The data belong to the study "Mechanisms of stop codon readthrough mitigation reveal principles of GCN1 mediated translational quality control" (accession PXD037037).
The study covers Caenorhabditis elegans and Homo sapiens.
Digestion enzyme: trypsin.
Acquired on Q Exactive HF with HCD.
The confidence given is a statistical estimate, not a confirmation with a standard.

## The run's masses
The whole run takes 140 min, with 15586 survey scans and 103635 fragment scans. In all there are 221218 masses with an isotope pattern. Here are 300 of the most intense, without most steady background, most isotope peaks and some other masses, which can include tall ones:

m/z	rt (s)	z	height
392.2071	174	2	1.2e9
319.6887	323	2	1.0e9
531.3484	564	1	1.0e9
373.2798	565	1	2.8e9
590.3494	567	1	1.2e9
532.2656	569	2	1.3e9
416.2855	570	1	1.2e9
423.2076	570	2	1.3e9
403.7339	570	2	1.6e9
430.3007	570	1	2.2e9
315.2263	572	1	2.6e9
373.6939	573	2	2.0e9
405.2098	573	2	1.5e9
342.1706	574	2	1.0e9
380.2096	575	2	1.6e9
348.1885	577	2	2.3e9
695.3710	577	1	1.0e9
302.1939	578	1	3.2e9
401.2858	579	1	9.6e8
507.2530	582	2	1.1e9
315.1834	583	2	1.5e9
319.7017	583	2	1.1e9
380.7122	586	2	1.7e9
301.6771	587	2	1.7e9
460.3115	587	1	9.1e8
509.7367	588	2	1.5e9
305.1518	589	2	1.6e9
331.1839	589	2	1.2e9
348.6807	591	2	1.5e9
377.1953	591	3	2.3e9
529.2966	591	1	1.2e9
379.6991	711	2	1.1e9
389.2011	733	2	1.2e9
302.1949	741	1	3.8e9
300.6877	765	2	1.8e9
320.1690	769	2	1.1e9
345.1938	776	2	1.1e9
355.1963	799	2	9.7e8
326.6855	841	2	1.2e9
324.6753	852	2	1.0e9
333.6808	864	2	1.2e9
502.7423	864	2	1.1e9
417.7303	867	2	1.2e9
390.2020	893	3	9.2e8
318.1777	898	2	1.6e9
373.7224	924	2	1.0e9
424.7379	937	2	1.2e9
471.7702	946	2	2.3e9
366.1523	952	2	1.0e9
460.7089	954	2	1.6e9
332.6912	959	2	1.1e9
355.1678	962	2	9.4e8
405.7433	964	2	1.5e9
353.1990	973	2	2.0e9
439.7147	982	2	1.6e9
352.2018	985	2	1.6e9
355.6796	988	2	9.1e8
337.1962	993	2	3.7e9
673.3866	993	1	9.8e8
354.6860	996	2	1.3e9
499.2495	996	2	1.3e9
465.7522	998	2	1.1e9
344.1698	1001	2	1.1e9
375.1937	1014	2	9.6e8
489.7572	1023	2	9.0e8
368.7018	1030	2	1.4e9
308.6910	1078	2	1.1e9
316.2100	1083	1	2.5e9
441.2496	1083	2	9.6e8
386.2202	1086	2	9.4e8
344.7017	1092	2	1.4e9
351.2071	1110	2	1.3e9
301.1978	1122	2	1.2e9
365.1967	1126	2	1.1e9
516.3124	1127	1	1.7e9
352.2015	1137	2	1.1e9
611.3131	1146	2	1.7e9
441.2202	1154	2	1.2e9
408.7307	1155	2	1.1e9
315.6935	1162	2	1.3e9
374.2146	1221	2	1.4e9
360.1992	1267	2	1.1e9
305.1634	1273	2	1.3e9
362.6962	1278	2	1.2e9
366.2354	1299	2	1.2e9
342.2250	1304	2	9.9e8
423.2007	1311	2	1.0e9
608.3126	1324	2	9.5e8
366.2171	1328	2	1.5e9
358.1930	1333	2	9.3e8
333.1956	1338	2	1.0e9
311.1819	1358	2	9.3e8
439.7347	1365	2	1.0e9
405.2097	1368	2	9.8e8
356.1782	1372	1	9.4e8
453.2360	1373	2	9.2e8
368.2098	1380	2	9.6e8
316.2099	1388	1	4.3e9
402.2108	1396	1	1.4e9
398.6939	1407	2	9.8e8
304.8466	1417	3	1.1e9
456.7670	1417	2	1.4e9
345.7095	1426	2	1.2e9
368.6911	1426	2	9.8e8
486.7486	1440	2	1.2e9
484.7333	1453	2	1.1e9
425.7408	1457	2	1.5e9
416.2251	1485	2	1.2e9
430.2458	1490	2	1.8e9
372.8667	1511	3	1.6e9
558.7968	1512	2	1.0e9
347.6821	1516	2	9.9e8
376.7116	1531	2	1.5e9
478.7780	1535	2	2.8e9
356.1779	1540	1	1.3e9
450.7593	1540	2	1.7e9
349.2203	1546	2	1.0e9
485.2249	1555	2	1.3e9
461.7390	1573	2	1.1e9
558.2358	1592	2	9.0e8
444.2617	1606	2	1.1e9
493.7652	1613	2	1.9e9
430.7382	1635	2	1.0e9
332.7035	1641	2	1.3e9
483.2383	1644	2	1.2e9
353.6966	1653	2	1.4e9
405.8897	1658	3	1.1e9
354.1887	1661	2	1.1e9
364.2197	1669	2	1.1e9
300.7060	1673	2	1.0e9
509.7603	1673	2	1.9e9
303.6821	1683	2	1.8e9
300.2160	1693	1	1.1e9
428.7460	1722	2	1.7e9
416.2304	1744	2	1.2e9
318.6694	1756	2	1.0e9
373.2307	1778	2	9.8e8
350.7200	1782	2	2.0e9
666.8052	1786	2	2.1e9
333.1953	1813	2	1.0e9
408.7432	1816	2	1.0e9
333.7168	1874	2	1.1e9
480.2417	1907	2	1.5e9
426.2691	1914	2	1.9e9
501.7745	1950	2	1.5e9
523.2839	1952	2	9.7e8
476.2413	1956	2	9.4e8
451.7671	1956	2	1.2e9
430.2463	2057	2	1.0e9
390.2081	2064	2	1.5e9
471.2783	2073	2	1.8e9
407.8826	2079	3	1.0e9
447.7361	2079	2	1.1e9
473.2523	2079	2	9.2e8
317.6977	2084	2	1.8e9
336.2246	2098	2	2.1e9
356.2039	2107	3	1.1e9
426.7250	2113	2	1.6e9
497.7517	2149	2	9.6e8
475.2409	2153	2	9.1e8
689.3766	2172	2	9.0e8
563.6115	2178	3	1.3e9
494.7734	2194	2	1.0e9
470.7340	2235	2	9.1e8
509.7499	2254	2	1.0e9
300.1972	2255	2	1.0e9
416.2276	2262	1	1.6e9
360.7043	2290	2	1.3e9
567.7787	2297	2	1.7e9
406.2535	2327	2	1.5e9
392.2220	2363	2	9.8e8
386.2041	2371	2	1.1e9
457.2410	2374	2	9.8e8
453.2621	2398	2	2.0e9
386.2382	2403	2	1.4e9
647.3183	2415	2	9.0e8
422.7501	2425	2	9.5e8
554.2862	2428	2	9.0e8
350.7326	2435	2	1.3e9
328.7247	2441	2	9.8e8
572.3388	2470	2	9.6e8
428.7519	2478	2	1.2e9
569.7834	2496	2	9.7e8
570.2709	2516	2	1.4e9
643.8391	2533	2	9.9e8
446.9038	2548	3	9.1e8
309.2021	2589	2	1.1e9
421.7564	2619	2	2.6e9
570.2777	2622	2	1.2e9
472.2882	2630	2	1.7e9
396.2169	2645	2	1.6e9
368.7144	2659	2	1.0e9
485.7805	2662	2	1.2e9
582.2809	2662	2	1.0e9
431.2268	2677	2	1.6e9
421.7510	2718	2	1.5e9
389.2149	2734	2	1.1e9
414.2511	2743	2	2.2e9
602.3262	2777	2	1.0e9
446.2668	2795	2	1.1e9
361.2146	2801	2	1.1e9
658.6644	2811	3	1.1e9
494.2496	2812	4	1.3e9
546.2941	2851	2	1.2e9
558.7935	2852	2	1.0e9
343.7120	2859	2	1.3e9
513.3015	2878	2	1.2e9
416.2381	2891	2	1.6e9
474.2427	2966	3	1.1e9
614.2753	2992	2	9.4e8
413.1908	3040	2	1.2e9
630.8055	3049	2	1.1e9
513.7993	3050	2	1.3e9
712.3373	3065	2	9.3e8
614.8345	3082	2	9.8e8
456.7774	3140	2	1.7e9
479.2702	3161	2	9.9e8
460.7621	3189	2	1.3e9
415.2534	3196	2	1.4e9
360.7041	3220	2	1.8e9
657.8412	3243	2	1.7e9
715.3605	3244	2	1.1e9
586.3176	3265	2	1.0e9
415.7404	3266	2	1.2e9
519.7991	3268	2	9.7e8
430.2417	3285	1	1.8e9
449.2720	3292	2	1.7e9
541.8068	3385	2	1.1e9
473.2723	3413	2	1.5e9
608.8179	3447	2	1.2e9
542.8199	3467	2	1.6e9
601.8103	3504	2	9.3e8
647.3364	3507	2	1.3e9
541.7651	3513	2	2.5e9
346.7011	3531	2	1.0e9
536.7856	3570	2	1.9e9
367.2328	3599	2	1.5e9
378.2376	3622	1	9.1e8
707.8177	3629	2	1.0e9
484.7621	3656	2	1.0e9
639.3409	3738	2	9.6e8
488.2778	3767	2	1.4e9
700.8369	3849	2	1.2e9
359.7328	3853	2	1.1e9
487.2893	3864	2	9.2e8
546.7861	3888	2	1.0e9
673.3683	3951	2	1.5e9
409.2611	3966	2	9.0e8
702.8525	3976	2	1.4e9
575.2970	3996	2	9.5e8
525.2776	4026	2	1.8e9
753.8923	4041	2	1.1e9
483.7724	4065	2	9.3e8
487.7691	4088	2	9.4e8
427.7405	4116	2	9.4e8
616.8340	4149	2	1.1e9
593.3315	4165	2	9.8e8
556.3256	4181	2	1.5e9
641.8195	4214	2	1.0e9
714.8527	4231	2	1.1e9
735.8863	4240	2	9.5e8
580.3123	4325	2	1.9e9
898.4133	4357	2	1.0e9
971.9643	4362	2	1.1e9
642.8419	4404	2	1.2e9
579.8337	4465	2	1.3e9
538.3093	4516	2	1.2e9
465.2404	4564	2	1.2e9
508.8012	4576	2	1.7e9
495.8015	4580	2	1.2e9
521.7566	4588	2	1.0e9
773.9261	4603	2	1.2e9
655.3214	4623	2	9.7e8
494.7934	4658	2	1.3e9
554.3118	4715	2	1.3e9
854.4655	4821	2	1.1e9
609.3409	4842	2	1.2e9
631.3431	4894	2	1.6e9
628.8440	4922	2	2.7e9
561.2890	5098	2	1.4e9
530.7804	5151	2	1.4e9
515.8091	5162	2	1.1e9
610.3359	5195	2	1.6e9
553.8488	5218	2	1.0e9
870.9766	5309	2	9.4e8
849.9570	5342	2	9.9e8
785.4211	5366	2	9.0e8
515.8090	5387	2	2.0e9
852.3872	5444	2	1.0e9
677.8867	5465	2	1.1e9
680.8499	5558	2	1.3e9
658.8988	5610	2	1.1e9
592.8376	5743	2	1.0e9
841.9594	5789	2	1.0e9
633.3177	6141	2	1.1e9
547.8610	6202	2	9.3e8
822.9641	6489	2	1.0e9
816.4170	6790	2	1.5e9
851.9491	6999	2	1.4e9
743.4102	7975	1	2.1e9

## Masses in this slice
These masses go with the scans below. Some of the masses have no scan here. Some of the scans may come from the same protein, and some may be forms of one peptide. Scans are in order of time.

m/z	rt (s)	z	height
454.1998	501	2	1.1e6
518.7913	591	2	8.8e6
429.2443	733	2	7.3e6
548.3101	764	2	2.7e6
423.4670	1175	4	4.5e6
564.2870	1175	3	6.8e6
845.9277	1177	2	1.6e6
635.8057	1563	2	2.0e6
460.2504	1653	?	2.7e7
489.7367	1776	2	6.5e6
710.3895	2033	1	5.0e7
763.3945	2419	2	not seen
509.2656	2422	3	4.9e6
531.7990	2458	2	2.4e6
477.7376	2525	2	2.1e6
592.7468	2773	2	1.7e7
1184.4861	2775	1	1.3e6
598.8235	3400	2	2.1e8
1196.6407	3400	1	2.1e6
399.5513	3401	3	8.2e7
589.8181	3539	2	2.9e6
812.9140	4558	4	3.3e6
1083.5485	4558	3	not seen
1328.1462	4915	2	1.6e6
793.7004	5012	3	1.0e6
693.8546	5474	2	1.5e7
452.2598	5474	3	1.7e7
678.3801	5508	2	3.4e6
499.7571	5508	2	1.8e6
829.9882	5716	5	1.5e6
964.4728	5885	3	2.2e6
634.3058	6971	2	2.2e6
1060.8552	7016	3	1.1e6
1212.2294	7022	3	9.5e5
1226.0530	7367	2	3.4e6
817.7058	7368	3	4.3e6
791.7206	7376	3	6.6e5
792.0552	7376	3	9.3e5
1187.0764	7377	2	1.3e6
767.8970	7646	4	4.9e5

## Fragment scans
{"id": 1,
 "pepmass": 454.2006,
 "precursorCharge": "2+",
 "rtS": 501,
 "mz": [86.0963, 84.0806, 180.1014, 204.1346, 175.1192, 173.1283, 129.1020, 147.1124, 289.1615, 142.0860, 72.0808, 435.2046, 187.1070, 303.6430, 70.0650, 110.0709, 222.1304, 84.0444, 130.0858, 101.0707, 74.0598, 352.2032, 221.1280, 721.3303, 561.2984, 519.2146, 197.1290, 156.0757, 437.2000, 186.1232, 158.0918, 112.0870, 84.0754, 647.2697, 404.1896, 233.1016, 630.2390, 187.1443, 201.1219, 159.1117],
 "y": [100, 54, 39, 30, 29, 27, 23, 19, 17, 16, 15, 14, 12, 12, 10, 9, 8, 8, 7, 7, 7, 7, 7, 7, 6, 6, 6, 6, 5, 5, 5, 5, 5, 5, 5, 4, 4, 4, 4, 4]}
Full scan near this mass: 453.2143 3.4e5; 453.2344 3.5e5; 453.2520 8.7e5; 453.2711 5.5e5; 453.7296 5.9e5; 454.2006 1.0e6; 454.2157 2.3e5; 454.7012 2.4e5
Candidate sequences:
1) LM(+15.99)QDDNR (prob. 99%)
Fragment annotation: 84.04 -> Imm-Q-NH3 | 86.10 -> Imm-L/I | 101.07 -> Imm-Q | 112.09 -> Imm-R-NH3 | 158.09 -> y1-NH3 | 175.12 -> y1 | 197.13 -> b2-CH4SO | 289.16 -> y2 | 404.19 -> y3 | 519.21 -> y4 | 630.24 -> y5-NH3 | 647.27 -> y5

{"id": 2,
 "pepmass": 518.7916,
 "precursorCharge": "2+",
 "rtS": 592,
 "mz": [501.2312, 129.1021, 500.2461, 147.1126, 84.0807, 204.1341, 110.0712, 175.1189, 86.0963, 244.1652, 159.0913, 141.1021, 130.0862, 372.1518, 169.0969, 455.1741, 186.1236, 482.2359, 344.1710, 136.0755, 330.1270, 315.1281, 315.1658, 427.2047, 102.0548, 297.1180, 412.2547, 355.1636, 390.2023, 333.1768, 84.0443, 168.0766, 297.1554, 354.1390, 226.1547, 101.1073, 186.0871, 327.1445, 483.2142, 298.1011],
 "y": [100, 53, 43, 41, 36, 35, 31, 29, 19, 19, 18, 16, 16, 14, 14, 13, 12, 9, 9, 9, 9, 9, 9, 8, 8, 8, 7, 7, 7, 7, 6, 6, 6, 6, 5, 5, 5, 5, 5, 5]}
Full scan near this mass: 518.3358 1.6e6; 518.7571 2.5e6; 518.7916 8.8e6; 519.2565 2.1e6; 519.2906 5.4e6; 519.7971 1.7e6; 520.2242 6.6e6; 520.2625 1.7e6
Candidate sequences:
1) APAQK(+58.01)APAPK (prob. 35%)
2) none of these (prob. 65%)
Fragment annotation: 84.04 -> Imm-Q-NH3 | 84.08 -> Imm-K-NH3 | 101.11 -> Imm-K | 129.10 -> y1-H2O | 130.09 -> y1-NH3 | 141.10 -> a2 | 147.11 -> y1 | 169.10 -> b2 | 226.15 -> y2-H2O | 244.17 -> y2 | 412.25 -> y4

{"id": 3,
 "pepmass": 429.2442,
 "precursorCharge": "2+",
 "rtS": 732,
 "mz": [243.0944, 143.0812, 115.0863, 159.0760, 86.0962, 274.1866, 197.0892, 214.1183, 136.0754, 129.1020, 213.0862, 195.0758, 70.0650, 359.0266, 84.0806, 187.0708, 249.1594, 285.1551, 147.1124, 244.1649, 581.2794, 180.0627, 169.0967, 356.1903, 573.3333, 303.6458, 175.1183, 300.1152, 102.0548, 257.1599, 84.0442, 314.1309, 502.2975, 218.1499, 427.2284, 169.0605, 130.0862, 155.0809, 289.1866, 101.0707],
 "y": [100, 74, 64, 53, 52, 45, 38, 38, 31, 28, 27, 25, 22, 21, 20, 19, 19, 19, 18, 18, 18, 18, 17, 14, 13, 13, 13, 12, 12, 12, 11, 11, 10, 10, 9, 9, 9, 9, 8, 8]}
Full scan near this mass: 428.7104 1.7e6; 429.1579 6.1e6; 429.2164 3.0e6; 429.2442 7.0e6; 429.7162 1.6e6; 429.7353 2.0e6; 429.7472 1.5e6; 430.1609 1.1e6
Candidate sequences:
1) AAAAAAAAAAK (prob. 99%)
Fragment annotation: 84.08 -> Imm-K-NH3 | 115.09 -> a2 | 129.10 -> y1-H2O | 130.09 -> y1-NH3 | 143.08 -> b2 | 147.11 -> y1 | 214.12 -> b3 | 218.15 -> y2 | 257.16 -> a4 | 285.16 -> b4 | 289.19 -> y3 | 356.19 -> b5 | 427.23 -> b6 | 502.30 -> y6 | 573.33 -> y7

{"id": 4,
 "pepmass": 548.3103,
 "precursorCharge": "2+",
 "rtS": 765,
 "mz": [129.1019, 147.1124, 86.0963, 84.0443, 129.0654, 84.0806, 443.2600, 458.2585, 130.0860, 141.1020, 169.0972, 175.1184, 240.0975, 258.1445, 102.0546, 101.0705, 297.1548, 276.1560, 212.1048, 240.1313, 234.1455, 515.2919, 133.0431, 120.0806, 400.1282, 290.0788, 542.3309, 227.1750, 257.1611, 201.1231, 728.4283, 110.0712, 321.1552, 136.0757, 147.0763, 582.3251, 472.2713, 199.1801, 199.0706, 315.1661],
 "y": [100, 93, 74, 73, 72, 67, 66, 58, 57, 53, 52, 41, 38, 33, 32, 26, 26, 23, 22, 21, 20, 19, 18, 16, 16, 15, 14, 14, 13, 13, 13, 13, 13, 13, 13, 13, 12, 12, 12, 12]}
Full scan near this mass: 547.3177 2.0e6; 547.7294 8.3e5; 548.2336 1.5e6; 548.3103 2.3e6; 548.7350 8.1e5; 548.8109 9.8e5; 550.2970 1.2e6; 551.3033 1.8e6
Candidate sequences:
1) APAQK(+58.01)VPAQK (prob. 75%)
2) none of these (prob. 25%)
Fragment annotation: 84.04 -> Imm-Q-NH3 | 84.08 -> Imm-K-NH3 | 101.07 -> Imm-Q | 129.10 -> y1-H2O | 130.09 -> y1-NH3 | 141.10 -> a2 | 147.11 -> y1 | 169.10 -> b2 | 240.13 -> b3 | 257.16 -> y2-H2O | 258.14 -> y2-NH3 | 297.15 -> int(PAQ) | 443.26 -> y4 | 542.33 -> y5 | 582.33 -> int(PAQK(+58.01)V) | 728.43 -> y6

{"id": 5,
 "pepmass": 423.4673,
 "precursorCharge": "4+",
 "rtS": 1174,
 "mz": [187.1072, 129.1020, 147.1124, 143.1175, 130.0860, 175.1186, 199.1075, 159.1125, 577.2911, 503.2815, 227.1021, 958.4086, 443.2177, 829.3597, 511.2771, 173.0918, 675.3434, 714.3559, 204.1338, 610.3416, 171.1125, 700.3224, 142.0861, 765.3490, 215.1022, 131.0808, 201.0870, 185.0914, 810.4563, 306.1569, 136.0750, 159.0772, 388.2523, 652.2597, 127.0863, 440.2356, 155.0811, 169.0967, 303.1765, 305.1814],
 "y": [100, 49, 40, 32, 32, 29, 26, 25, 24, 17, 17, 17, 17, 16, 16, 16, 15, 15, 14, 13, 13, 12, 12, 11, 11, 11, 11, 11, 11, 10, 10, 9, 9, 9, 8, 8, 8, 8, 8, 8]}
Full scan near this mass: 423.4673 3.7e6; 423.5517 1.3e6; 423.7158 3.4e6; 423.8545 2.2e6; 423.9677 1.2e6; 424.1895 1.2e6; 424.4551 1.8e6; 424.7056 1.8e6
Candidate sequences:
1) VAEAHENIIHGSGATGK (prob. 90%)
Fragment annotation: 129.10 -> y1-H2O | 130.09 -> y1-NH3 | 143.12 -> a2 | 147.11 -> y1 | 171.11 -> b2 | 187.11 -> y2-NH3 | 204.13 -> y2 | 305.18 -> y3 | 577.29 -> y7 | 714.36 -> y8
Another precursor seems to contribute: DVPEEQEHMR (3+), giving 175.12 -> y1 | 215.10 -> b2 | 306.16 -> y2 | 443.22 -> y3 | 700.32 -> y5 | 829.36 -> y6 | 958.41 -> y7

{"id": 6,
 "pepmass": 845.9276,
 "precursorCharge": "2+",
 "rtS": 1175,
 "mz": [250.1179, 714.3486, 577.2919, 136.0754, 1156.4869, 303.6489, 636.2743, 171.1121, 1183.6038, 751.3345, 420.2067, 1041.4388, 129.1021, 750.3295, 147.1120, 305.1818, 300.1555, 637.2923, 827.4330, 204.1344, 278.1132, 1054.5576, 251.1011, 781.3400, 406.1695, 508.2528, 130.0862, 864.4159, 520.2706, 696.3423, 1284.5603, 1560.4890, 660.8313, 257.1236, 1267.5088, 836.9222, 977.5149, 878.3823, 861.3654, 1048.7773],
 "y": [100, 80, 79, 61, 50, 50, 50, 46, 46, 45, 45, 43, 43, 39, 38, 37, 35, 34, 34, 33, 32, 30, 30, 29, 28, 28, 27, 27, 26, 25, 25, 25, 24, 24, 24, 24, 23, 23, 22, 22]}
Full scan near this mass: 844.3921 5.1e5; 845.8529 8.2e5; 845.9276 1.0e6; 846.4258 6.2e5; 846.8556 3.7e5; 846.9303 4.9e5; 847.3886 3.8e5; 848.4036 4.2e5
The same neutral mass as scan 5, in a different charge state and at about the same time. The peaks in common include that scan's b2, y1, y2, y3, y7 and y8.
Candidate sequences:
1) VAEAHENIIHGSGATGK (prob. 99%)
Fragment annotation: 129.10 -> y1-H2O | 130.09 -> y1-NH3 | 147.11 -> y1 | 171.11 -> b2 | 204.13 -> y2 | 300.16 -> b3 | 305.18 -> y3 | 508.25 -> b5 | 520.27 -> y6 | 577.29 -> y7 | 637.29 -> b6 | 660.83 -> y13++ | 696.34 -> y14++ | 714.35 -> y8 | 751.33 -> b7 | 827.43 -> y9 | 836.92 -> p-H2O++ | 864.42 -> b8 | 977.51 -> b9 | 1054.56 -> y11 | 1183.60 -> y12

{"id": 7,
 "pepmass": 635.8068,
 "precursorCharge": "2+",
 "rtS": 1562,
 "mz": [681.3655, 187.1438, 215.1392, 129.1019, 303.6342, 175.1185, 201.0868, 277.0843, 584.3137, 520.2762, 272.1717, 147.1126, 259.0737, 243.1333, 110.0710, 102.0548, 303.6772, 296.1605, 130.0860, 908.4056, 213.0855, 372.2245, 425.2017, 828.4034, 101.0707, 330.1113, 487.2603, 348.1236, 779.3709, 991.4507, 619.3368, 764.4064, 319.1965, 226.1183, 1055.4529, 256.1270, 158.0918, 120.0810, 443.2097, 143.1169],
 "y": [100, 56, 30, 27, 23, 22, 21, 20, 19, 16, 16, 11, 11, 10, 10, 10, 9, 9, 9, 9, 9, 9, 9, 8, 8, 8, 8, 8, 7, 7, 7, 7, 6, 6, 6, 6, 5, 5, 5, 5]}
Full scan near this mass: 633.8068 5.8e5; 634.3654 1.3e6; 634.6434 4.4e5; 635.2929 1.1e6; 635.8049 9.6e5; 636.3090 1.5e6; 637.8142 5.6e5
Candidate sequences:
1) ELAEM(+15.99)PPPQSR (prob. 99%)
Fragment annotation: 101.07 -> Imm-Q | 102.05 -> a1 | 158.09 -> y1-NH3 | 175.12 -> y1 | 201.09 -> int(AE) | 215.14 -> a2 | 226.12 -> int(PQ) | 243.13 -> b2 | 259.07 -> int(EM(+15.99)-H2O) | 277.08 -> int(EM(+15.99)) | 296.16 -> b3-H2O | 330.11 -> int(AEM(+15.99)-H2O) | 348.12 -> int(AEM(+15.99)) | 425.20 -> b4-H2O | 443.21 -> b4 | 487.26 -> y4 | 584.31 -> y5 | 681.37 -> y6 | 764.41 -> y7-CH4SO | 828.40 -> y7 | 991.45 -> b9-H2O

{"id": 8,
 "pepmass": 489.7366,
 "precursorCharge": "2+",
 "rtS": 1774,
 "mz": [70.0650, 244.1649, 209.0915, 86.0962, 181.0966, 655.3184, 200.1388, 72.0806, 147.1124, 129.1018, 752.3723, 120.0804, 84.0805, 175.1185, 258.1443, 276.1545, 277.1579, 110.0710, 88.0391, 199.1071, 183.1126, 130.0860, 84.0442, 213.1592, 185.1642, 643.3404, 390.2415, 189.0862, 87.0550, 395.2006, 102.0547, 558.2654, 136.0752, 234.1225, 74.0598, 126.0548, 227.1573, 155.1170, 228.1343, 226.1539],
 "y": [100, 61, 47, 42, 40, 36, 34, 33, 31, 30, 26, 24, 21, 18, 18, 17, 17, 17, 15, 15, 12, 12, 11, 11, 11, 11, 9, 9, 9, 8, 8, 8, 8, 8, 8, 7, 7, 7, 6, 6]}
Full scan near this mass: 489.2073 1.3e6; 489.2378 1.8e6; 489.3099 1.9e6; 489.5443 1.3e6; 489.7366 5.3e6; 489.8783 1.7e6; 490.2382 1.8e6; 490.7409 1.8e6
Candidate sequences:
1) EPPPYGYR (prob. 99%)
Fragment annotation: 70.07 -> Imm-P | 84.04 -> Imm-E-H2O | 102.05 -> a1 | 136.08 -> Imm-Y | 175.12 -> y1 | 199.11 -> a2 | 209.09 -> b2-H2O | 395.20 -> y3 | 558.27 -> y4 | 655.32 -> y5 | 752.37 -> y6

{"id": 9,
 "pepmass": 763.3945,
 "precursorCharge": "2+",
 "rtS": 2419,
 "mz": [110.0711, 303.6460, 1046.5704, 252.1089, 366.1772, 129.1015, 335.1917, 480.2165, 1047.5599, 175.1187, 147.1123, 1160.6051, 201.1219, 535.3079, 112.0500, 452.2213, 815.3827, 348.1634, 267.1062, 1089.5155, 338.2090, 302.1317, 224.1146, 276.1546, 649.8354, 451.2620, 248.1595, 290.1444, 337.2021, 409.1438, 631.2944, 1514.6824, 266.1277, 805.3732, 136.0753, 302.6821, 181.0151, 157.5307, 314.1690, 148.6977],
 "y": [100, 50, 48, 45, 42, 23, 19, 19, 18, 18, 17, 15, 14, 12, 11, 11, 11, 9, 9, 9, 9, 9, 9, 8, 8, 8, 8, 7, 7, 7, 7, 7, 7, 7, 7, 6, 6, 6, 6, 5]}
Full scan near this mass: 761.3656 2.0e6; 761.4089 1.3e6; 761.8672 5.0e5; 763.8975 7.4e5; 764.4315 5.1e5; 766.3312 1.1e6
Candidate sequences:
1) VEHNPDLSVTVSTK (prob. 99%)
Fragment annotation: 110.07 -> Imm-H | 129.10 -> y1-H2O | 147.11 -> y1 | 201.12 -> a2 | 224.11 -> int(HN-CO) | 248.16 -> y2 | 252.11 -> int(HN) | 267.11 -> int(EH) | 335.19 -> y3 | 348.16 -> b3-H2O | 366.18 -> b3 | 452.22 -> a4 | 480.22 -> b4 | 535.31 -> y5 | 631.29 -> b12-NH3++ | 805.37 -> b7 | 1046.57 -> y10 | 1160.61 -> y11

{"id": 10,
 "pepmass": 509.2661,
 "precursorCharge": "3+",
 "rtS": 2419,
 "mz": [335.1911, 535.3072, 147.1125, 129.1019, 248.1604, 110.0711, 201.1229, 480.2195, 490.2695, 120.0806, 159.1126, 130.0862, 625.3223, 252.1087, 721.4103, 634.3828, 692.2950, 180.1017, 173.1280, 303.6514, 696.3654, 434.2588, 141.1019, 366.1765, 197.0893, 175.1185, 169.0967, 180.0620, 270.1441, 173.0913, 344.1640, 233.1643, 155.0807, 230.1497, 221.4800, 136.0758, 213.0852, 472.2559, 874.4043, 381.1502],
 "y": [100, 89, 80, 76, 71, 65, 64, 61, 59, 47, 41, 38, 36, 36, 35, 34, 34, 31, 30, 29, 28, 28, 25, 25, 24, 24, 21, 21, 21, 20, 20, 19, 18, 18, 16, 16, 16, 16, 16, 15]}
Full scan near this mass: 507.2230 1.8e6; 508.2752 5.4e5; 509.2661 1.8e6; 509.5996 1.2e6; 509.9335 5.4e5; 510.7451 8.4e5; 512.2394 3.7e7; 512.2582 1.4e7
The same neutral mass as scan 9, in a different charge state and at about the same time. Recurring here: scan 9's b3, b4, y1, y2, y3 and y5.
Candidate sequences:
1) VEHNPDLSVTVSTK (prob. 99%)
Fragment annotation: 110.07 -> Imm-H | 129.10 -> y1-H2O | 130.09 -> y1-NH3 | 147.11 -> y1 | 201.12 -> a2 | 213.09 -> int(PD) | 230.15 -> y2-H2O | 248.16 -> y2 | 252.11 -> int(HN) | 335.19 -> y3 | 366.18 -> b3 | 381.15 -> int(EHN) | 434.26 -> y4 | 480.22 -> b4 | 535.31 -> y5 | 634.38 -> y6 | 692.30 -> b6 | 721.41 -> y7 | 874.40 -> b8-H2O

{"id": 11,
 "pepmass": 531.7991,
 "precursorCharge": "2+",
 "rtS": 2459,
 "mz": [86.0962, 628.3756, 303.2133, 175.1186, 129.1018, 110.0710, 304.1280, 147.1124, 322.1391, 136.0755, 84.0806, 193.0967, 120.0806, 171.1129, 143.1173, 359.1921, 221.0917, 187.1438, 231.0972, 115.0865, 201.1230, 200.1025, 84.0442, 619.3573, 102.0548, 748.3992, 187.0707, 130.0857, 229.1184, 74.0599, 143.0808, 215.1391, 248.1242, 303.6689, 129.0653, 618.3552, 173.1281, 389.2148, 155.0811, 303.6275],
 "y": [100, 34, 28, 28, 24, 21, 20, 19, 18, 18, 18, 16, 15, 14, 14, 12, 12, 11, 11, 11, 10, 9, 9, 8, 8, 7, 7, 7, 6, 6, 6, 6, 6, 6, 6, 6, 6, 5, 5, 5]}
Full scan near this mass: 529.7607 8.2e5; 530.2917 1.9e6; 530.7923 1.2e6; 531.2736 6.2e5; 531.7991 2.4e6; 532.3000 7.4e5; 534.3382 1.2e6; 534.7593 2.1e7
Candidate sequences:
1) GYTIPLDKR (prob. 99%)
Fragment annotation: 74.06 -> Imm-T | 84.08 -> Imm-K-NH3 | 86.10 -> Imm-L/I | 136.08 -> Imm-Y | 175.12 -> y1 | 187.14 -> int(TI-CO) | 193.10 -> a2 | 201.12 -> int(LD-CO) | 215.14 -> int(TI) | 221.09 -> b2 | 229.12 -> int(LD) | 303.21 -> y2 | 304.13 -> b3-H2O | 322.14 -> b3 | 628.38 -> y5

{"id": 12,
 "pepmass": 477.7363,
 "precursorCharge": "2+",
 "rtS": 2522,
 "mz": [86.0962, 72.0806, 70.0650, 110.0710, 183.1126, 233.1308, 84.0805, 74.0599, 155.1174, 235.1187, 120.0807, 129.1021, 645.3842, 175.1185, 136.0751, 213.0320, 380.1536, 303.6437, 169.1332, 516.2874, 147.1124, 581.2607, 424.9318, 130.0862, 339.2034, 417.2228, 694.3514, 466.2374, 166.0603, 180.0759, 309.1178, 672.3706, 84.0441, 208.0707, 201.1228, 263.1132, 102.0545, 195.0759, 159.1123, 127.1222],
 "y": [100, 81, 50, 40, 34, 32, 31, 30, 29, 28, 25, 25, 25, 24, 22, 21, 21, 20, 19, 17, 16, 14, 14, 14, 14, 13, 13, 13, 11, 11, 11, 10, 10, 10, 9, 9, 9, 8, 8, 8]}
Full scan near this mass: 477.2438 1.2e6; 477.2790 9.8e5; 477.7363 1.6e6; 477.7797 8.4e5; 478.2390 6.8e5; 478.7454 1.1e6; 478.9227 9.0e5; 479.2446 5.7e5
Candidate sequences:
1) M(+15.99)LLDQYR (prob. 98%)
Fragment annotation: 84.04 -> Imm-Q-NH3 | 86.10 -> Imm-L/I | 136.08 -> Imm-Y | 175.12 -> y1 | 233.13 -> a2 | 466.24 -> y3 | 581.26 -> y4 | 694.35 -> y5

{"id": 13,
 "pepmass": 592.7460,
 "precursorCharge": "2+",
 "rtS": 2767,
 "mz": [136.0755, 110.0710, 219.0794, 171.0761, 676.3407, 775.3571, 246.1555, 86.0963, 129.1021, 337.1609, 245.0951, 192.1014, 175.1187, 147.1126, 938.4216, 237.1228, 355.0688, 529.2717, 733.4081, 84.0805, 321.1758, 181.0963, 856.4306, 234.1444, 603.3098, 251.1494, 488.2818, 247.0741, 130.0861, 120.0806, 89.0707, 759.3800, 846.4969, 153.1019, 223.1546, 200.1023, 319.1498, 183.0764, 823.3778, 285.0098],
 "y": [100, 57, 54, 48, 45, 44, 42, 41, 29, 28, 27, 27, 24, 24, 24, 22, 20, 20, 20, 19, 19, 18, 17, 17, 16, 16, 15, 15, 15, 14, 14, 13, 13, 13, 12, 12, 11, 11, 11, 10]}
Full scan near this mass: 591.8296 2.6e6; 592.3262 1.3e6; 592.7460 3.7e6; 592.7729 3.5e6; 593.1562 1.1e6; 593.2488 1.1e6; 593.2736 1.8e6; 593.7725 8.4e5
Candidate sequences:
1) DMYGDDLEAR (prob. 99%)
Fragment annotation: 86.10 -> Imm-L/I | 136.08 -> Imm-Y | 175.12 -> y1 | 219.08 -> a2 | 246.16 -> y2 | 247.07 -> b2 | 488.28 -> y4 | 603.31 -> y5 | 775.36 -> y7 | 938.42 -> y8
Another precursor seems to contribute: AQHLADILSSK (2+), giving 147.11 -> y1 | 200.10 -> b2 | 234.14 -> y2 | 321.18 -> y3 | 337.16 -> b3 | 733.41 -> y7 | 846.50 -> y8

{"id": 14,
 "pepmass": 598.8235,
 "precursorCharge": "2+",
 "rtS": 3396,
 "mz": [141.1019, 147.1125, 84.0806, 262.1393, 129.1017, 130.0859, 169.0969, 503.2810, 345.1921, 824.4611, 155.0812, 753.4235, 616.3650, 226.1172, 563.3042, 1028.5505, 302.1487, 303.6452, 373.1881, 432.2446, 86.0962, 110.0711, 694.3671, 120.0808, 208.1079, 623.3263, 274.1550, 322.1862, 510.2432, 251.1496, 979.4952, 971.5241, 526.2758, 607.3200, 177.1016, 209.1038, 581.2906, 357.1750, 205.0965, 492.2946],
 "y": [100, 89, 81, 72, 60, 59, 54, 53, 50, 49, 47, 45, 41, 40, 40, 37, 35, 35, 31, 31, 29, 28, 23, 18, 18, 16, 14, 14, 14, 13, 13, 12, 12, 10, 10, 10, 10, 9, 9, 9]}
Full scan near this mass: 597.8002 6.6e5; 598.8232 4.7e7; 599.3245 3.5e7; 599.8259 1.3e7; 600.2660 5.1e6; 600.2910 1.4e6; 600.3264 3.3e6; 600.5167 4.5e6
Candidate sequences:
1) APGFAHLAGLDK (prob. 99%)
Fragment annotation: 84.08 -> Imm-K-NH3 | 86.10 -> Imm-L/I | 110.07 -> Imm-H | 120.08 -> Imm-F | 129.10 -> y1-H2O | 130.09 -> y1-NH3 | 141.10 -> a2 | 147.11 -> y1 | 155.08 -> int(PG) | 169.10 -> b2 | 177.10 -> int(GF-CO) | 205.10 -> int(GF) | 208.11 -> b3-H2O | 209.10 -> int(AH) | 226.12 -> b3 | 251.15 -> int(HL) | 262.14 -> y2 | 302.15 -> int(PGF) | 322.19 -> int(AHL) | 345.19 -> a4 | 357.18 -> int(AGLD) | 373.19 -> b4 | 432.24 -> y4 | 503.28 -> y5 | 510.24 -> int(PGFAH) | 563.30 -> y11++ | 616.37 -> y6 | 623.33 -> int(PGFAHL) | 694.37 -> b7 | 753.42 -> y7 | 824.46 -> y8 | 971.52 -> y9 | 1028.55 -> y10

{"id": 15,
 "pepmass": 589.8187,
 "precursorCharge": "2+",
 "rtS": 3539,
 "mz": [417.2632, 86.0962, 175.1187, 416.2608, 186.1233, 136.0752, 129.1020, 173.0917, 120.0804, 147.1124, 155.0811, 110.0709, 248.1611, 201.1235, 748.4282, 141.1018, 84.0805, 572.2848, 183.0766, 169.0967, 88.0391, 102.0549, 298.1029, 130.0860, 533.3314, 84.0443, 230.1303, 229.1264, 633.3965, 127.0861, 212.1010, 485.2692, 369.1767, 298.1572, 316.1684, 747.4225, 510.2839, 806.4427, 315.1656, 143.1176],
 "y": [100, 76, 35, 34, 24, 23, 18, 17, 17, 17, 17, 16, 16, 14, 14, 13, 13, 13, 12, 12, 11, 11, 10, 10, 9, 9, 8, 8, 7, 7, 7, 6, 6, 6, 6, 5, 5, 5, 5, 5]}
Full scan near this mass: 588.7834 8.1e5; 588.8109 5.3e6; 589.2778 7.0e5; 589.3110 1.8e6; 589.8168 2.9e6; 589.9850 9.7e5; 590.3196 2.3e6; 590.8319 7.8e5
Candidate sequences:
1) APGFAHLAGLD(-18.01)K (prob. 35%)
2) none of these (prob. 65%)
Fragment annotation: 84.08 -> Imm-K-NH3 | 86.10 -> Imm-L/I | 110.07 -> Imm-H | 120.08 -> Imm-F | 129.10 -> y1-H2O | 130.09 -> y1-NH3 | 141.10 -> a2 | 147.11 -> y1 | 169.10 -> b2 | 485.27 -> y5 | 806.44 -> y8

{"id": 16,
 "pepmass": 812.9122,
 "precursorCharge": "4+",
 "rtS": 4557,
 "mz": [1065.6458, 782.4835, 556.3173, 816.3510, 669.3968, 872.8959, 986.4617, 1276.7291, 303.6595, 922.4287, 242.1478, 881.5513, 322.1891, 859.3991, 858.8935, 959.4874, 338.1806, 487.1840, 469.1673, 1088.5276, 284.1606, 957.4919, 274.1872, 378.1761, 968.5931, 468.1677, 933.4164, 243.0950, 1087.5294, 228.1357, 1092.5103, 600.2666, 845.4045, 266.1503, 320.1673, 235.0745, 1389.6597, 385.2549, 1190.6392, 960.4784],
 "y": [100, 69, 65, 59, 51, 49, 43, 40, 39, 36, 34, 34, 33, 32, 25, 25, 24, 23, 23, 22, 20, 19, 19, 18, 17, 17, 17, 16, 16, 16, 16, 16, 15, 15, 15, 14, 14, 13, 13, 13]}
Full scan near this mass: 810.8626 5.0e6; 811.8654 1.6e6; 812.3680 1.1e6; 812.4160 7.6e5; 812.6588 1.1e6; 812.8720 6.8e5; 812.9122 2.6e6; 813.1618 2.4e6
Candidate sequences:
1) SLHHTQNDHFQNDGIVQPNPSVLIGNPIR with an M+1 precursor (prob. 90%)
Fragment annotation: 228.14 -> int(VQ) | 266.15 -> int(PSV-H2O) | 284.16 -> int(PSV) | 320.17 -> b3-H2O | 338.18 -> b3 | 385.25 -> y3 | 556.32 -> y5 | 600.27 -> b10-H2O++ | 669.40 -> y6 | 782.48 -> y7 | 816.35 -> b14++ | 872.90 -> b15++ | 881.55 -> y8 | 922.43 -> b16++ | 933.42 -> b8 | 968.59 -> y9 | 986.46 -> b17++ | 1065.65 -> y10 | 1276.73 -> y12

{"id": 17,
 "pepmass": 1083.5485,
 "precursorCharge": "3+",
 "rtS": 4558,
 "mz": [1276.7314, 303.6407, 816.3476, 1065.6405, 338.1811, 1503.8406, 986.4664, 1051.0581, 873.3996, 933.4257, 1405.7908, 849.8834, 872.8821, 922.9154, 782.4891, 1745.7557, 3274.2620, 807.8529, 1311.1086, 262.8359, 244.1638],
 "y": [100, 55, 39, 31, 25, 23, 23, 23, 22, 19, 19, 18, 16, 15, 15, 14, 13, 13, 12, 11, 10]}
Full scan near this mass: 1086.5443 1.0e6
Candidate sequences:
1) SLHHTQNDHFQNDGIVQPNPSVLIGNPIR with an M+1 precursor (prob. 85%)
2) none of these (prob. 15%)
Fragment annotation: 338.18 -> b3 | 782.49 -> y7 | 807.85 -> b14-NH3++ | 816.35 -> b14++ | 872.88 -> b15++ | 933.43 -> b8 | 986.47 -> b17++ | 1065.64 -> y10 | 1276.73 -> y12 | 1503.84 -> y14

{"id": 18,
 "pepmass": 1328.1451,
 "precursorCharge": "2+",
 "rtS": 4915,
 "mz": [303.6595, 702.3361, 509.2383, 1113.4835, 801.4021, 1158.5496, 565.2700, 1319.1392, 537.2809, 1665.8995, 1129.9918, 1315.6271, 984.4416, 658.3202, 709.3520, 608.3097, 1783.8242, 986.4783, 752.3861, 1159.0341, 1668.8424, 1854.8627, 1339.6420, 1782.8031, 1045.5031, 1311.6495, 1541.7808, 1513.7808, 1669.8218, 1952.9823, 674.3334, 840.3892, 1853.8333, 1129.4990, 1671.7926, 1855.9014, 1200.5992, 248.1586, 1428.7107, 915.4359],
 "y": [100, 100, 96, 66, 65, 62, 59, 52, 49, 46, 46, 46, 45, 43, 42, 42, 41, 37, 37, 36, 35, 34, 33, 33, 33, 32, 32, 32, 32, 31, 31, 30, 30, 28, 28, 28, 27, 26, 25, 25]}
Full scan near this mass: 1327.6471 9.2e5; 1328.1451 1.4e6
Candidate sequences:
1) ALNEHHVNATLDLIEGSMTVC(+57.02)TTK with an M+1 precursor (prob. 99%)
Fragment annotation: 248.16 -> y2 | 509.24 -> y4 | 565.27 -> b5 | 608.31 -> y5 | 658.32 -> b12++ | 674.33 -> a6 | 702.34 -> b6 | 709.35 -> y6 | 801.40 -> b7 | 840.39 -> y7 | 915.44 -> b8 | 984.44 -> y9 | 986.48 -> b9 | 1045.50 -> y19++ | 1113.48 -> y10 | 1200.60 -> b11 | 1315.63 -> b12 | 1319.14 -> p-NH3++ | 1339.64 -> y12 | 1428.71 -> b13 | 1541.78 -> b14 | 1668.84 -> y15 | 1952.98 -> y18

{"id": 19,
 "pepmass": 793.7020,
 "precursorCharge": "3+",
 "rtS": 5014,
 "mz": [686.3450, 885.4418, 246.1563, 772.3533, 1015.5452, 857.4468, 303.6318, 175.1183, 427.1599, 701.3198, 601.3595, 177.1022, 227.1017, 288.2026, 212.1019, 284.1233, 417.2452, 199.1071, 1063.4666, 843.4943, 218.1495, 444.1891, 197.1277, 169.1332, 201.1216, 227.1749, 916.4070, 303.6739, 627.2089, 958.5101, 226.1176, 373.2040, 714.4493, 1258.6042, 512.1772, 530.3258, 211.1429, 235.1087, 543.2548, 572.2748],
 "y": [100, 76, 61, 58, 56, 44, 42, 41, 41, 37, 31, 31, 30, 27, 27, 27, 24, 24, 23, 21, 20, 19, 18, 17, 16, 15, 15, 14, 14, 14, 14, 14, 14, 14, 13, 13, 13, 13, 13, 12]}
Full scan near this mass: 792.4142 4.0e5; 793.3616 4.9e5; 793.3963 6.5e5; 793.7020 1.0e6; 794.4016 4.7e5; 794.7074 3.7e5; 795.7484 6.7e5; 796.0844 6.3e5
Candidate sequences: no peptide assigned

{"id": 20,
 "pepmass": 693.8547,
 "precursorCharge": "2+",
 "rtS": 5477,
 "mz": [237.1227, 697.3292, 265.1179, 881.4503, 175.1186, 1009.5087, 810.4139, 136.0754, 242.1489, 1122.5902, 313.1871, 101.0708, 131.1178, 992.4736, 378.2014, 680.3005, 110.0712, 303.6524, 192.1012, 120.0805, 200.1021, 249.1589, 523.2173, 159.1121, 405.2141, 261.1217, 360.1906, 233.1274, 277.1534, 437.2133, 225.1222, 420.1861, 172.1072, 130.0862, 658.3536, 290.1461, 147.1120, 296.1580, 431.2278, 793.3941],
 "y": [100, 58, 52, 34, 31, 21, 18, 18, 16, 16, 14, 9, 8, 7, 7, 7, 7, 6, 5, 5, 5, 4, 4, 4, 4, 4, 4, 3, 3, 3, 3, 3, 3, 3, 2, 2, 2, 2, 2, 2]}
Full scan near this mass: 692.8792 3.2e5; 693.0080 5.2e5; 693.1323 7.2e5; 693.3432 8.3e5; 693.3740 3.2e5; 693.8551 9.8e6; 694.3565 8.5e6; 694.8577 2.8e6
Candidate sequences:
1) TYLQALPYFDR (prob. 99%)
Fragment annotation: 101.07 -> Imm-Q | 120.08 -> Imm-F | 136.08 -> Imm-Y | 172.11 -> int(QA-CO) | 175.12 -> y1 | 200.10 -> int(QA) | 233.13 -> int(PY-CO) | 237.12 -> a2 | 242.15 -> int(LQ) | 249.16 -> int(YL-CO) | 261.12 -> int(PY) | 265.12 -> b2 | 277.15 -> int(YL) | 290.15 -> y2 | 313.19 -> int(LQA) | 360.19 -> b3-H2O | 378.20 -> b3 | 405.21 -> int(YLQ) | 420.19 -> y3-NH3 | 437.21 -> y3 | 523.22 -> int(PYFD) | 680.30 -> y5-NH3 | 697.33 -> y5 | 793.39 -> y6-NH3 | 810.41 -> y6 | 881.45 -> y7 | 992.47 -> y8-NH3 | 1009.51 -> y8 | 1122.59 -> y9

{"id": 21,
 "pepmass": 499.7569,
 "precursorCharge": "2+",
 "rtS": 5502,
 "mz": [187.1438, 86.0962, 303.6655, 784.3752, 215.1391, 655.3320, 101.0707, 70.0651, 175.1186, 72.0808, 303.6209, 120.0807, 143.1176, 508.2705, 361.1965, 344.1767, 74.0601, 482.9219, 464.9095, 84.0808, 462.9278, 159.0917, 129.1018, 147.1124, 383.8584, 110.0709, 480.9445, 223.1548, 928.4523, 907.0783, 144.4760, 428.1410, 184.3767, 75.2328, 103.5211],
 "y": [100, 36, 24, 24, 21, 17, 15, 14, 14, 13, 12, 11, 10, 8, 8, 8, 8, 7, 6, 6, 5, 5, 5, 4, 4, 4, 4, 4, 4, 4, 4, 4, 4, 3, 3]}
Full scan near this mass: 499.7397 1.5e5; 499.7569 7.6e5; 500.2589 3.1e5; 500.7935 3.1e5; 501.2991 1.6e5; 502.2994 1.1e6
Candidate sequences:
1) TLEFFWR (prob. 99%)
Fragment annotation: 74.06 -> a1 | 86.10 -> Imm-L/I | 120.08 -> Imm-F | 159.09 -> Imm-W | 175.12 -> y1 | 187.14 -> a2 | 215.14 -> b2 | 344.18 -> b3 | 361.20 -> y2 | 508.27 -> y3 | 655.33 -> y4 | 784.38 -> y5

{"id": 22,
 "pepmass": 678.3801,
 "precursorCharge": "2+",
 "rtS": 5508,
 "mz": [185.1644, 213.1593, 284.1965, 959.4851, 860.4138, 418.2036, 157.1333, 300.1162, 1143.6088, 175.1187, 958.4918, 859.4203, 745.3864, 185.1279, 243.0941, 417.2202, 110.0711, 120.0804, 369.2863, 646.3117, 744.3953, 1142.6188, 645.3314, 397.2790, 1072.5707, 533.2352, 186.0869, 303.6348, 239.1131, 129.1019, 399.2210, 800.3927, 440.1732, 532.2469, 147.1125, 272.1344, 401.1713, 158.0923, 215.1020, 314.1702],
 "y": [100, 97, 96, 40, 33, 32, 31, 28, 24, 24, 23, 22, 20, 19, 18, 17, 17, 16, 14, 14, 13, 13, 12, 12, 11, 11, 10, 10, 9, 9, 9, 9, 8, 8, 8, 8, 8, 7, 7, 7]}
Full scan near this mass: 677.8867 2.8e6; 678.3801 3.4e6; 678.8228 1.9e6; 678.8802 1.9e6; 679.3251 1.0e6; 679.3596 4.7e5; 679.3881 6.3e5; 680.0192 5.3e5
Candidate sequences:
1) LVAIVDVIDQN(+0.98)R (prob. 50%)
2) LVAIVDVIDQ(+0.98)NR (prob. 40%)
Fragment annotation, assuming the first: 157.13 -> int(AI-CO) | 158.09 -> y1-NH3 | 175.12 -> y1 | 185.13 -> int(AI) | 185.16 -> a2 | 213.16 -> b2 | 215.10 -> int(VD) | 272.13 -> y2-H2O | 284.20 -> b3 | 314.17 -> int(VDV) | 369.29 -> a4 | 397.28 -> b4 | 399.22 -> int(AIVD) | 401.17 -> y3-NH3 | 418.20 -> y3 | 533.24 -> y4 | 646.31 -> y5 | 745.39 -> y6 | 860.41 -> y7 | 959.49 -> y8 | 1072.57 -> y9 | 1143.61 -> y10

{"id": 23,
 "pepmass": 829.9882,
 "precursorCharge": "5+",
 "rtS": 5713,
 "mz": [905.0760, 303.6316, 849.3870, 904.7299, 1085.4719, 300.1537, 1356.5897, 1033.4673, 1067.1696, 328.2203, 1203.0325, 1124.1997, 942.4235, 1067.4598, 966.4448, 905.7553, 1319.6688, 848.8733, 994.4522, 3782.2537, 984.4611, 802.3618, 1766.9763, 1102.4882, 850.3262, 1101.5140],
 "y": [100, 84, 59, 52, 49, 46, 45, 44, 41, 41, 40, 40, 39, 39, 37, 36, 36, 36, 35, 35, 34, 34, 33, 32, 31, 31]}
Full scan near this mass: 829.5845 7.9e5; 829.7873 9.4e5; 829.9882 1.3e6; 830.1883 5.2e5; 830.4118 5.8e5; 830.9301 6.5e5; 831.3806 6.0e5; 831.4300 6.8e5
Candidate sequences:
1) TLLSETETATSNALSGYHVEDLDEGSC(+57.02)NGWHFRPPPR with an M+2 precursor (prob. 55%)
2) none of these (prob. 45%)
Fragment annotation: 328.22 -> b3 | 802.36 -> y20+++ | 904.73 -> y23+++ | 942.42 -> y24+++ | 1203.03 -> y20++ | 1356.59 -> y23++

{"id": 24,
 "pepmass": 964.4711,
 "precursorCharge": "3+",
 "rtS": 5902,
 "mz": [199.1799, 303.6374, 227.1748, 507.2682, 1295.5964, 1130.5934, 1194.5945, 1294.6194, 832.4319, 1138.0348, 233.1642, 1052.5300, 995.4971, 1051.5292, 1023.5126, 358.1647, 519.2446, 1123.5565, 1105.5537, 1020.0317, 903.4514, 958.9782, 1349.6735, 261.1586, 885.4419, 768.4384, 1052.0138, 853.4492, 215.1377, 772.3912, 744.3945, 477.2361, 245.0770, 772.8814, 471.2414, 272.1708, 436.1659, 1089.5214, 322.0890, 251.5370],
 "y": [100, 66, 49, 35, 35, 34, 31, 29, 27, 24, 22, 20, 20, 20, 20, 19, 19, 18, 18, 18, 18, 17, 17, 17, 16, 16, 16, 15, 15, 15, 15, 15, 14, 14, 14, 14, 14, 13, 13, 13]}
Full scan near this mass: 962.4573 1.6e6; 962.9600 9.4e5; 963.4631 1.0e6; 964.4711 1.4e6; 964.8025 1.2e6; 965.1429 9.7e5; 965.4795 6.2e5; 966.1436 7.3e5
Candidate sequences:
1) LLEDFGDGGAFPEIHVAQYPLDM(+15.99)GRK (prob. 90%)
Fragment annotation: 199.18 -> a2 | 227.17 -> b2 | 245.08 -> int(ED) | 471.24 -> b4 | 507.27 -> y4 | 768.44 -> y7-CH4SO | 772.39 -> y13++ | 832.43 -> y7 | 853.45 -> y15-CH4SO++ | 885.44 -> y15++ | 958.98 -> y16++ | 995.50 -> y8 | 1051.53 -> y19++ | 1105.55 -> y9-H2O | 1123.56 -> y9 | 1130.59 -> y10-CH4SO | 1194.59 -> y10

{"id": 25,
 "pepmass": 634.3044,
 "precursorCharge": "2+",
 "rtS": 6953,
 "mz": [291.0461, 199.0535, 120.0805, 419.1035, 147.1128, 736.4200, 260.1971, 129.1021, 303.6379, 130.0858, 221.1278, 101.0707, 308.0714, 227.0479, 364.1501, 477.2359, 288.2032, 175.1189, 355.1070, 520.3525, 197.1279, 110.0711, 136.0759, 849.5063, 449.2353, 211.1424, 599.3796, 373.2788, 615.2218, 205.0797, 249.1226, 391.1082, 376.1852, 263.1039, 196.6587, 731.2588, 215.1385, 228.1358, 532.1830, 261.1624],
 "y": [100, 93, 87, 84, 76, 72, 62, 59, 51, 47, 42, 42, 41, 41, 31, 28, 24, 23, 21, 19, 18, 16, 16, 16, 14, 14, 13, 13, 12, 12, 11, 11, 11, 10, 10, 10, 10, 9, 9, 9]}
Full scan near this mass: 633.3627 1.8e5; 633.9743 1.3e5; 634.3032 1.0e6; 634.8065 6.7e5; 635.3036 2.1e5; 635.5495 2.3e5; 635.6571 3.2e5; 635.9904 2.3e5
Candidate sequences:
1) C(+39.99)M(+15.99)QLTDFILK (prob. 90%)
Fragment annotation: 101.07 -> Imm-Q | 120.08 -> Imm-F | 129.10 -> y1-H2O | 130.09 -> y1-NH3 | 147.11 -> y1 | 197.13 -> int(LT-H2O) | 215.14 -> int(LT) | 227.05 -> b2-CH4SO | 260.20 -> y2 | 263.10 -> int(DF) | 291.05 -> b2 | 355.11 -> b3-CH4SO | 364.15 -> int(TDF) | 373.28 -> y3 | 376.19 -> int(DFI) | 391.11 -> a3 | 419.10 -> b3 | 477.24 -> int(LTDF) | 520.35 -> y4 | 532.18 -> b4 | 615.22 -> b5-H2O | 736.42 -> y6 | 849.51 -> y7

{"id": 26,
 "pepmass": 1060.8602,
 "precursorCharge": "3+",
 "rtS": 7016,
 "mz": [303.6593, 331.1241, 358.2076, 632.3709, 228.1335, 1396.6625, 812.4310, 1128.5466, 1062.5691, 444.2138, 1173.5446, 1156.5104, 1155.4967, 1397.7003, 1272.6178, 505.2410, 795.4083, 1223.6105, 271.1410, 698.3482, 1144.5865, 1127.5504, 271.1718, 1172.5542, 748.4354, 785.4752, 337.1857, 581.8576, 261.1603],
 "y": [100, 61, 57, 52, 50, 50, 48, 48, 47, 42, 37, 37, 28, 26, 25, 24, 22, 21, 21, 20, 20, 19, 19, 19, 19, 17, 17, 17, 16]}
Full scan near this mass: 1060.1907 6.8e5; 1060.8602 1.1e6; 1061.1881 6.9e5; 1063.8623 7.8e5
Candidate sequences:
1) SENLEVSSSFNYSVLQHLGQFPPLM(+15.99)PNK with an M+2 precursor (prob. 85%)
2) none of these (prob. 15%)
Fragment annotation: 261.16 -> y2 | 331.12 -> b3 | 358.21 -> y3 | 444.21 -> b4 | 505.24 -> y4 | 698.35 -> y6-NH3 | 748.44 -> y7-CH4SO | 795.41 -> y7-NH3 | 812.43 -> y7 | 1127.55 -> y10-NH3 | 1128.55 -> y10-NH3 M+1 | 1144.59 -> y10 | 1223.61 -> b22-H2O++ | 1272.62 -> b23-NH3++

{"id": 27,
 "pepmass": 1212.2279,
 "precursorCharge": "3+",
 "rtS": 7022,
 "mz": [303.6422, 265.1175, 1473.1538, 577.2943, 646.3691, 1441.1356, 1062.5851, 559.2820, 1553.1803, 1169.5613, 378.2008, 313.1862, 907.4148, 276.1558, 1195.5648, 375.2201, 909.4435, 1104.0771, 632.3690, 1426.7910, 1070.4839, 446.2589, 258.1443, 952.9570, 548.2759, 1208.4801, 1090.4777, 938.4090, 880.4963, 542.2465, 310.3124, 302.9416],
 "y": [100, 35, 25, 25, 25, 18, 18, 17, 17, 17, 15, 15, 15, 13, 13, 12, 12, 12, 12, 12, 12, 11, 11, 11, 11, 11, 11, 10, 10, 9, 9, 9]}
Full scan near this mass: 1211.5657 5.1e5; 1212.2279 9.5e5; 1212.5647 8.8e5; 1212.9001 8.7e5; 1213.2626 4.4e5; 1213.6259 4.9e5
Candidate sequences:
1) TYLQALPYFDRLDYVSMM(+15.99)C(+57.02)NEQAYSLAVEK (prob. 45%)
2) TYLQALPYFDRLDYVSM(+15.99)MC(+57.02)NEQAYSLAVEK (prob. 45%)
Fragment annotation, assuming the first: 258.14 -> y2-H2O | 265.12 -> b2 | 276.16 -> y2 | 313.19 -> int(LQA) | 375.22 -> y3 | 378.20 -> b3 | 446.26 -> y4 | 548.28 -> int(RLDY) | 559.28 -> b5-H2O | 577.29 -> b5 | 646.37 -> y6 | 938.41 -> y16++ | 1195.56 -> b10-NH3 | 1473.15 -> y24++

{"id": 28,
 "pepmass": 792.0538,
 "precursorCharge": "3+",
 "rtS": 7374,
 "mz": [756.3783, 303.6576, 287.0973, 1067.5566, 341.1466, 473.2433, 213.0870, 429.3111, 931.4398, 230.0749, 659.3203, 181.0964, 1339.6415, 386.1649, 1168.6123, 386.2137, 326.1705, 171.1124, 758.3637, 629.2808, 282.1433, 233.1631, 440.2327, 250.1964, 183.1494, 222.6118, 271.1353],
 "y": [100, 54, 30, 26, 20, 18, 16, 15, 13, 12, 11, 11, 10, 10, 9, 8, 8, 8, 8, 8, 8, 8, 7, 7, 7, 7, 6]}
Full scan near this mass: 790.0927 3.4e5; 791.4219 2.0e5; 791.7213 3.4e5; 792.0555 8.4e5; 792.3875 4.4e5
Candidate sequences:
1) DNGVLFPDISM(+15.99)TPTIPWSPNR with an M+1 precursor (prob. 90%)
Fragment annotation: 213.09 -> int(PD) | 230.07 -> b2 | 287.10 -> b3 | 326.17 -> int(PDI) | 386.16 -> b4 | 386.21 -> y3 | 473.24 -> y4 | 629.28 -> b6-NH3 | 659.32 -> y5 | 756.38 -> y6 | 1067.56 -> y9 | 1168.61 -> y10 | 1339.64 -> b13-CH4SO

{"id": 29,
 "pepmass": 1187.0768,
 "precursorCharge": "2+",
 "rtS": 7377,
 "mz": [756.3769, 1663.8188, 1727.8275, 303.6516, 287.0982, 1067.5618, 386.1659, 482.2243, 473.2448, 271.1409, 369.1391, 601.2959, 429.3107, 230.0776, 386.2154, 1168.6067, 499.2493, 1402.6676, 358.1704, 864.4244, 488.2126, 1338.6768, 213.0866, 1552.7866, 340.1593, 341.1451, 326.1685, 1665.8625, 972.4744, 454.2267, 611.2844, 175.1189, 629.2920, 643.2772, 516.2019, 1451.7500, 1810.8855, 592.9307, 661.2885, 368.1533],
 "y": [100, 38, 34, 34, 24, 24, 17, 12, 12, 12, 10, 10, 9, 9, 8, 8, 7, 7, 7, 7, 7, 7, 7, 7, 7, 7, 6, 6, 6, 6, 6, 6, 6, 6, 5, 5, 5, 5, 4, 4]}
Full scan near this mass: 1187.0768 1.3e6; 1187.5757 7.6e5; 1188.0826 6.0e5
Candidate sequences:
1) DNGVLFPDISM(+15.99)TPTIPWSPNR (prob. 99%)
Fragment annotation: 175.12 -> y1 | 213.09 -> int(PD) | 230.08 -> b2 | 271.14 -> int(NGV) | 287.10 -> b3 | 326.17 -> int(PDI) | 358.17 -> a4 | 368.15 -> b4-H2O | 369.14 -> b4-NH3 | 386.17 -> b4 | 386.22 -> y3 | 473.24 -> y4 | 482.22 -> b5-NH3 | 499.25 -> b5 | 629.29 -> b6-NH3 | 661.29 -> int(PDISM(+15.99)T) | 756.38 -> y6 | 864.42 -> y15++ | 1067.56 -> y9 | 1168.61 -> y10 | 1338.68 -> y12-CH4SO | 1402.67 -> y12 | 1727.83 -> y15

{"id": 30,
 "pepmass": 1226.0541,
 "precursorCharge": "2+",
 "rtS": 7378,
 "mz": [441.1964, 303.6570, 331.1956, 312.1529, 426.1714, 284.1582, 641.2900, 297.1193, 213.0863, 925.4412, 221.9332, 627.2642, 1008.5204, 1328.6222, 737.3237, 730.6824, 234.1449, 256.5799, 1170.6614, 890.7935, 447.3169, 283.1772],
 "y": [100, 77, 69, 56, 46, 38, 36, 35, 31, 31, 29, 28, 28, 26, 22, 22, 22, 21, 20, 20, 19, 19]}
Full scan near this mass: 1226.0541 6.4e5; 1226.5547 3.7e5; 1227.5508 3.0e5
Candidate sequences:
1) (-17.03)-QWQPDVEWAQQFGGAVM(+15.99)YPSK (prob. 90%)
Fragment annotation: 234.14 -> y2 | 312.15 -> int(PDV) | 331.20 -> y3 | 426.17 -> b3 | 441.20 -> int(PDVE) | 641.29 -> y5 | 737.32 -> b6 | 925.44 -> y9 | 1328.62 -> y12

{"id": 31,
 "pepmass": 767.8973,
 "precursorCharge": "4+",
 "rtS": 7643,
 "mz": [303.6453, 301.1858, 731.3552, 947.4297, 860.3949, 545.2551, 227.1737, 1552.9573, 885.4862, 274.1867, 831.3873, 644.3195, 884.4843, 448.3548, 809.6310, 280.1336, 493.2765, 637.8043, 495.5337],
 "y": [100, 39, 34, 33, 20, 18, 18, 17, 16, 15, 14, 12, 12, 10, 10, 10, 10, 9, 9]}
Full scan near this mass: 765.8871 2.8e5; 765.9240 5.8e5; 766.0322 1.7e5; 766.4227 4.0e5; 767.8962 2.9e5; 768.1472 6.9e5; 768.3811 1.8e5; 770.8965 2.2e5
Candidate sequences:
1) LLAENNEIISNIRDSVINLSESVEDGPK (prob. 90%)
Fragment annotation: 227.17 -> b2 | 301.19 -> y3 | 545.26 -> y5 | 644.32 -> y6 | 731.36 -> y7 | 860.39 -> y8 | 947.43 -> y9

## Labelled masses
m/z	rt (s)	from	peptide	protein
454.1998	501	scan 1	LM(+15.99)QDDNR	MAN2A1 (or a close relative)
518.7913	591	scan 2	APAQK(+58.01)APAPK (only a guess)	RPL14, if the peptide is right
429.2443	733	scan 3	AAAAAAAAAAK	RPL14 (or a close relative)
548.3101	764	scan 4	APAQK(+58.01)VPAQK (uncertain)	RPL14, if the peptide is right
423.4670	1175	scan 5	VAEAHENIIHGSGATGK	CRYZ
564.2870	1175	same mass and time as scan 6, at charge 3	VAEAHENIIHGSGATGK	CRYZ
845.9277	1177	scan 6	VAEAHENIIHGSGATGK	CRYZ
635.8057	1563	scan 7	ELAEM(+15.99)PPPQSR	HELZ
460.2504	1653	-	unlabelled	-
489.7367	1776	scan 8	EPPPYGYR	SNW1
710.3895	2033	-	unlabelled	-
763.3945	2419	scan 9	VEHNPDLSVTVSTK	HELZ
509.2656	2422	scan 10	VEHNPDLSVTVSTK	HELZ
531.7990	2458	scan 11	GYTIPLDKR	SNW1
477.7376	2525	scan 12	M(+15.99)LLDQYR	MAN2A1
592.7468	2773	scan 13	DMYGDDLEAR	SNW1
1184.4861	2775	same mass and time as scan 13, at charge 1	DMYGDDLEAR	SNW1
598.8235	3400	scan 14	APGFAHLAGLDK	NDUFS2
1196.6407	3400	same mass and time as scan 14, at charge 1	APGFAHLAGLDK	NDUFS2
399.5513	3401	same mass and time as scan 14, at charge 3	APGFAHLAGLDK	NDUFS2
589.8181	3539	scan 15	APGFAHLAGLD(-18.01)K (only a guess)	NDUFS2, if the peptide is right
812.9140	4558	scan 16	SLHHTQNDHFQNDGIVQPNPSVLIGNPIR with an M+1 precursor	HELZ
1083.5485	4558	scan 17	SLHHTQNDHFQNDGIVQPNPSVLIGNPIR with an M+1 precursor	HELZ
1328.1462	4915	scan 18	ALNEHHVNATLDLIEGSMTVC(+57.02)TTK with an M+1 precursor	KRR1
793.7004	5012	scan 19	unlabelled	-
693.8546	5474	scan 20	TYLQALPYFDR	NDUFS2
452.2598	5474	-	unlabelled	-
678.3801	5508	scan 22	LVAIVDVIDQN(+0.98)R (site uncertain)	RPL14
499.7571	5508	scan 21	TLEFFWR	MAN2A1
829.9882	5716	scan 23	TLLSETETATSNALSGYHVEDLDEGSC(+57.02)NGWHFRPPPR with an M+2 precursor (uncertain)	HELZ, if the peptide is right
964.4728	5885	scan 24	LLEDFGDGGAFPEIHVAQYPLDM(+15.99)GRK	SNW1
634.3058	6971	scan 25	C(+39.99)M(+15.99)QLTDFILK	RPL14
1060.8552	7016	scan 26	SENLEVSSSFNYSVLQHLGQFPPLM(+15.99)PNK with an M+2 precursor	HELZ
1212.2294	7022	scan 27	TYLQALPYFDRLDYVSMM(+15.99)C(+57.02)NEQAYSLAVEK (site uncertain)	NDUFS2
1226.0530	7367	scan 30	(-17.03)-QWQPDVEWAQQFGGAVM(+15.99)YPSK	NDUFS2
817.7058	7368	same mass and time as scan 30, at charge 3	(-17.03)-QWQPDVEWAQQFGGAVM(+15.99)YPSK	NDUFS2
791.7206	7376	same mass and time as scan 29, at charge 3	DNGVLFPDISM(+15.99)TPTIPWSPNR	HELZ
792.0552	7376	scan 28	DNGVLFPDISM(+15.99)TPTIPWSPNR with an M+1 precursor	HELZ
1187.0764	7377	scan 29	DNGVLFPDISM(+15.99)TPTIPWSPNR	HELZ
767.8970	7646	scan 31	LLAENNEIISNIRDSVINLSESVEDGPK	MAN2A1

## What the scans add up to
- Scans 1, 12, 21 and 31: 4 peptides of Alpha-mannosidase 2 (MAN2A1, Q16706, Homo sapiens). These scans cover residues 61-88, 327-333, 402-408 and 958-964 of its 1144 residues. 1 of the peptides could also come from a close relative.
- Scans 3, 22 and 25: 3 peptides of Large ribosomal subunit protein eL14 (RPL14, P50914, Homo sapiens). These scans cover residues 24-35, 54-63 and 150-160 of its 215 residues. 1 of the peptides could also come from a close relative. Scans 2 and 4 may belong here too.
- Scans 7, 9, 10, 16, 17, 26, 28 and 29: 5 peptides of Probable helicase with zinc finger domain (HELZ, P42694, Homo sapiens). These scans cover residues 262-275, 612-632, 1132-1160, 1593-1603 and 1846-1873 of its 1942 residues. Scan 23 may belong here too.
- Scans 8, 11, 13 and 24: 4 peptides of SNW domain-containing protein 1 (SNW1, Q13573, Homo sapiens). These scans cover residues 40-47, 54-79, 259-267 and 457-466 of its 536 residues.
- Scans 14, 20, 27 and 30: 4 peptides of NADH dehydrogenase [ubiquinone] iron-sulfur protein 2, mitochondrial (NDUFS2, O75306, Homo sapiens). These scans cover residues 36-56, 128-157 and 426-437 of its 463 residues. Scan 15 may belong here too.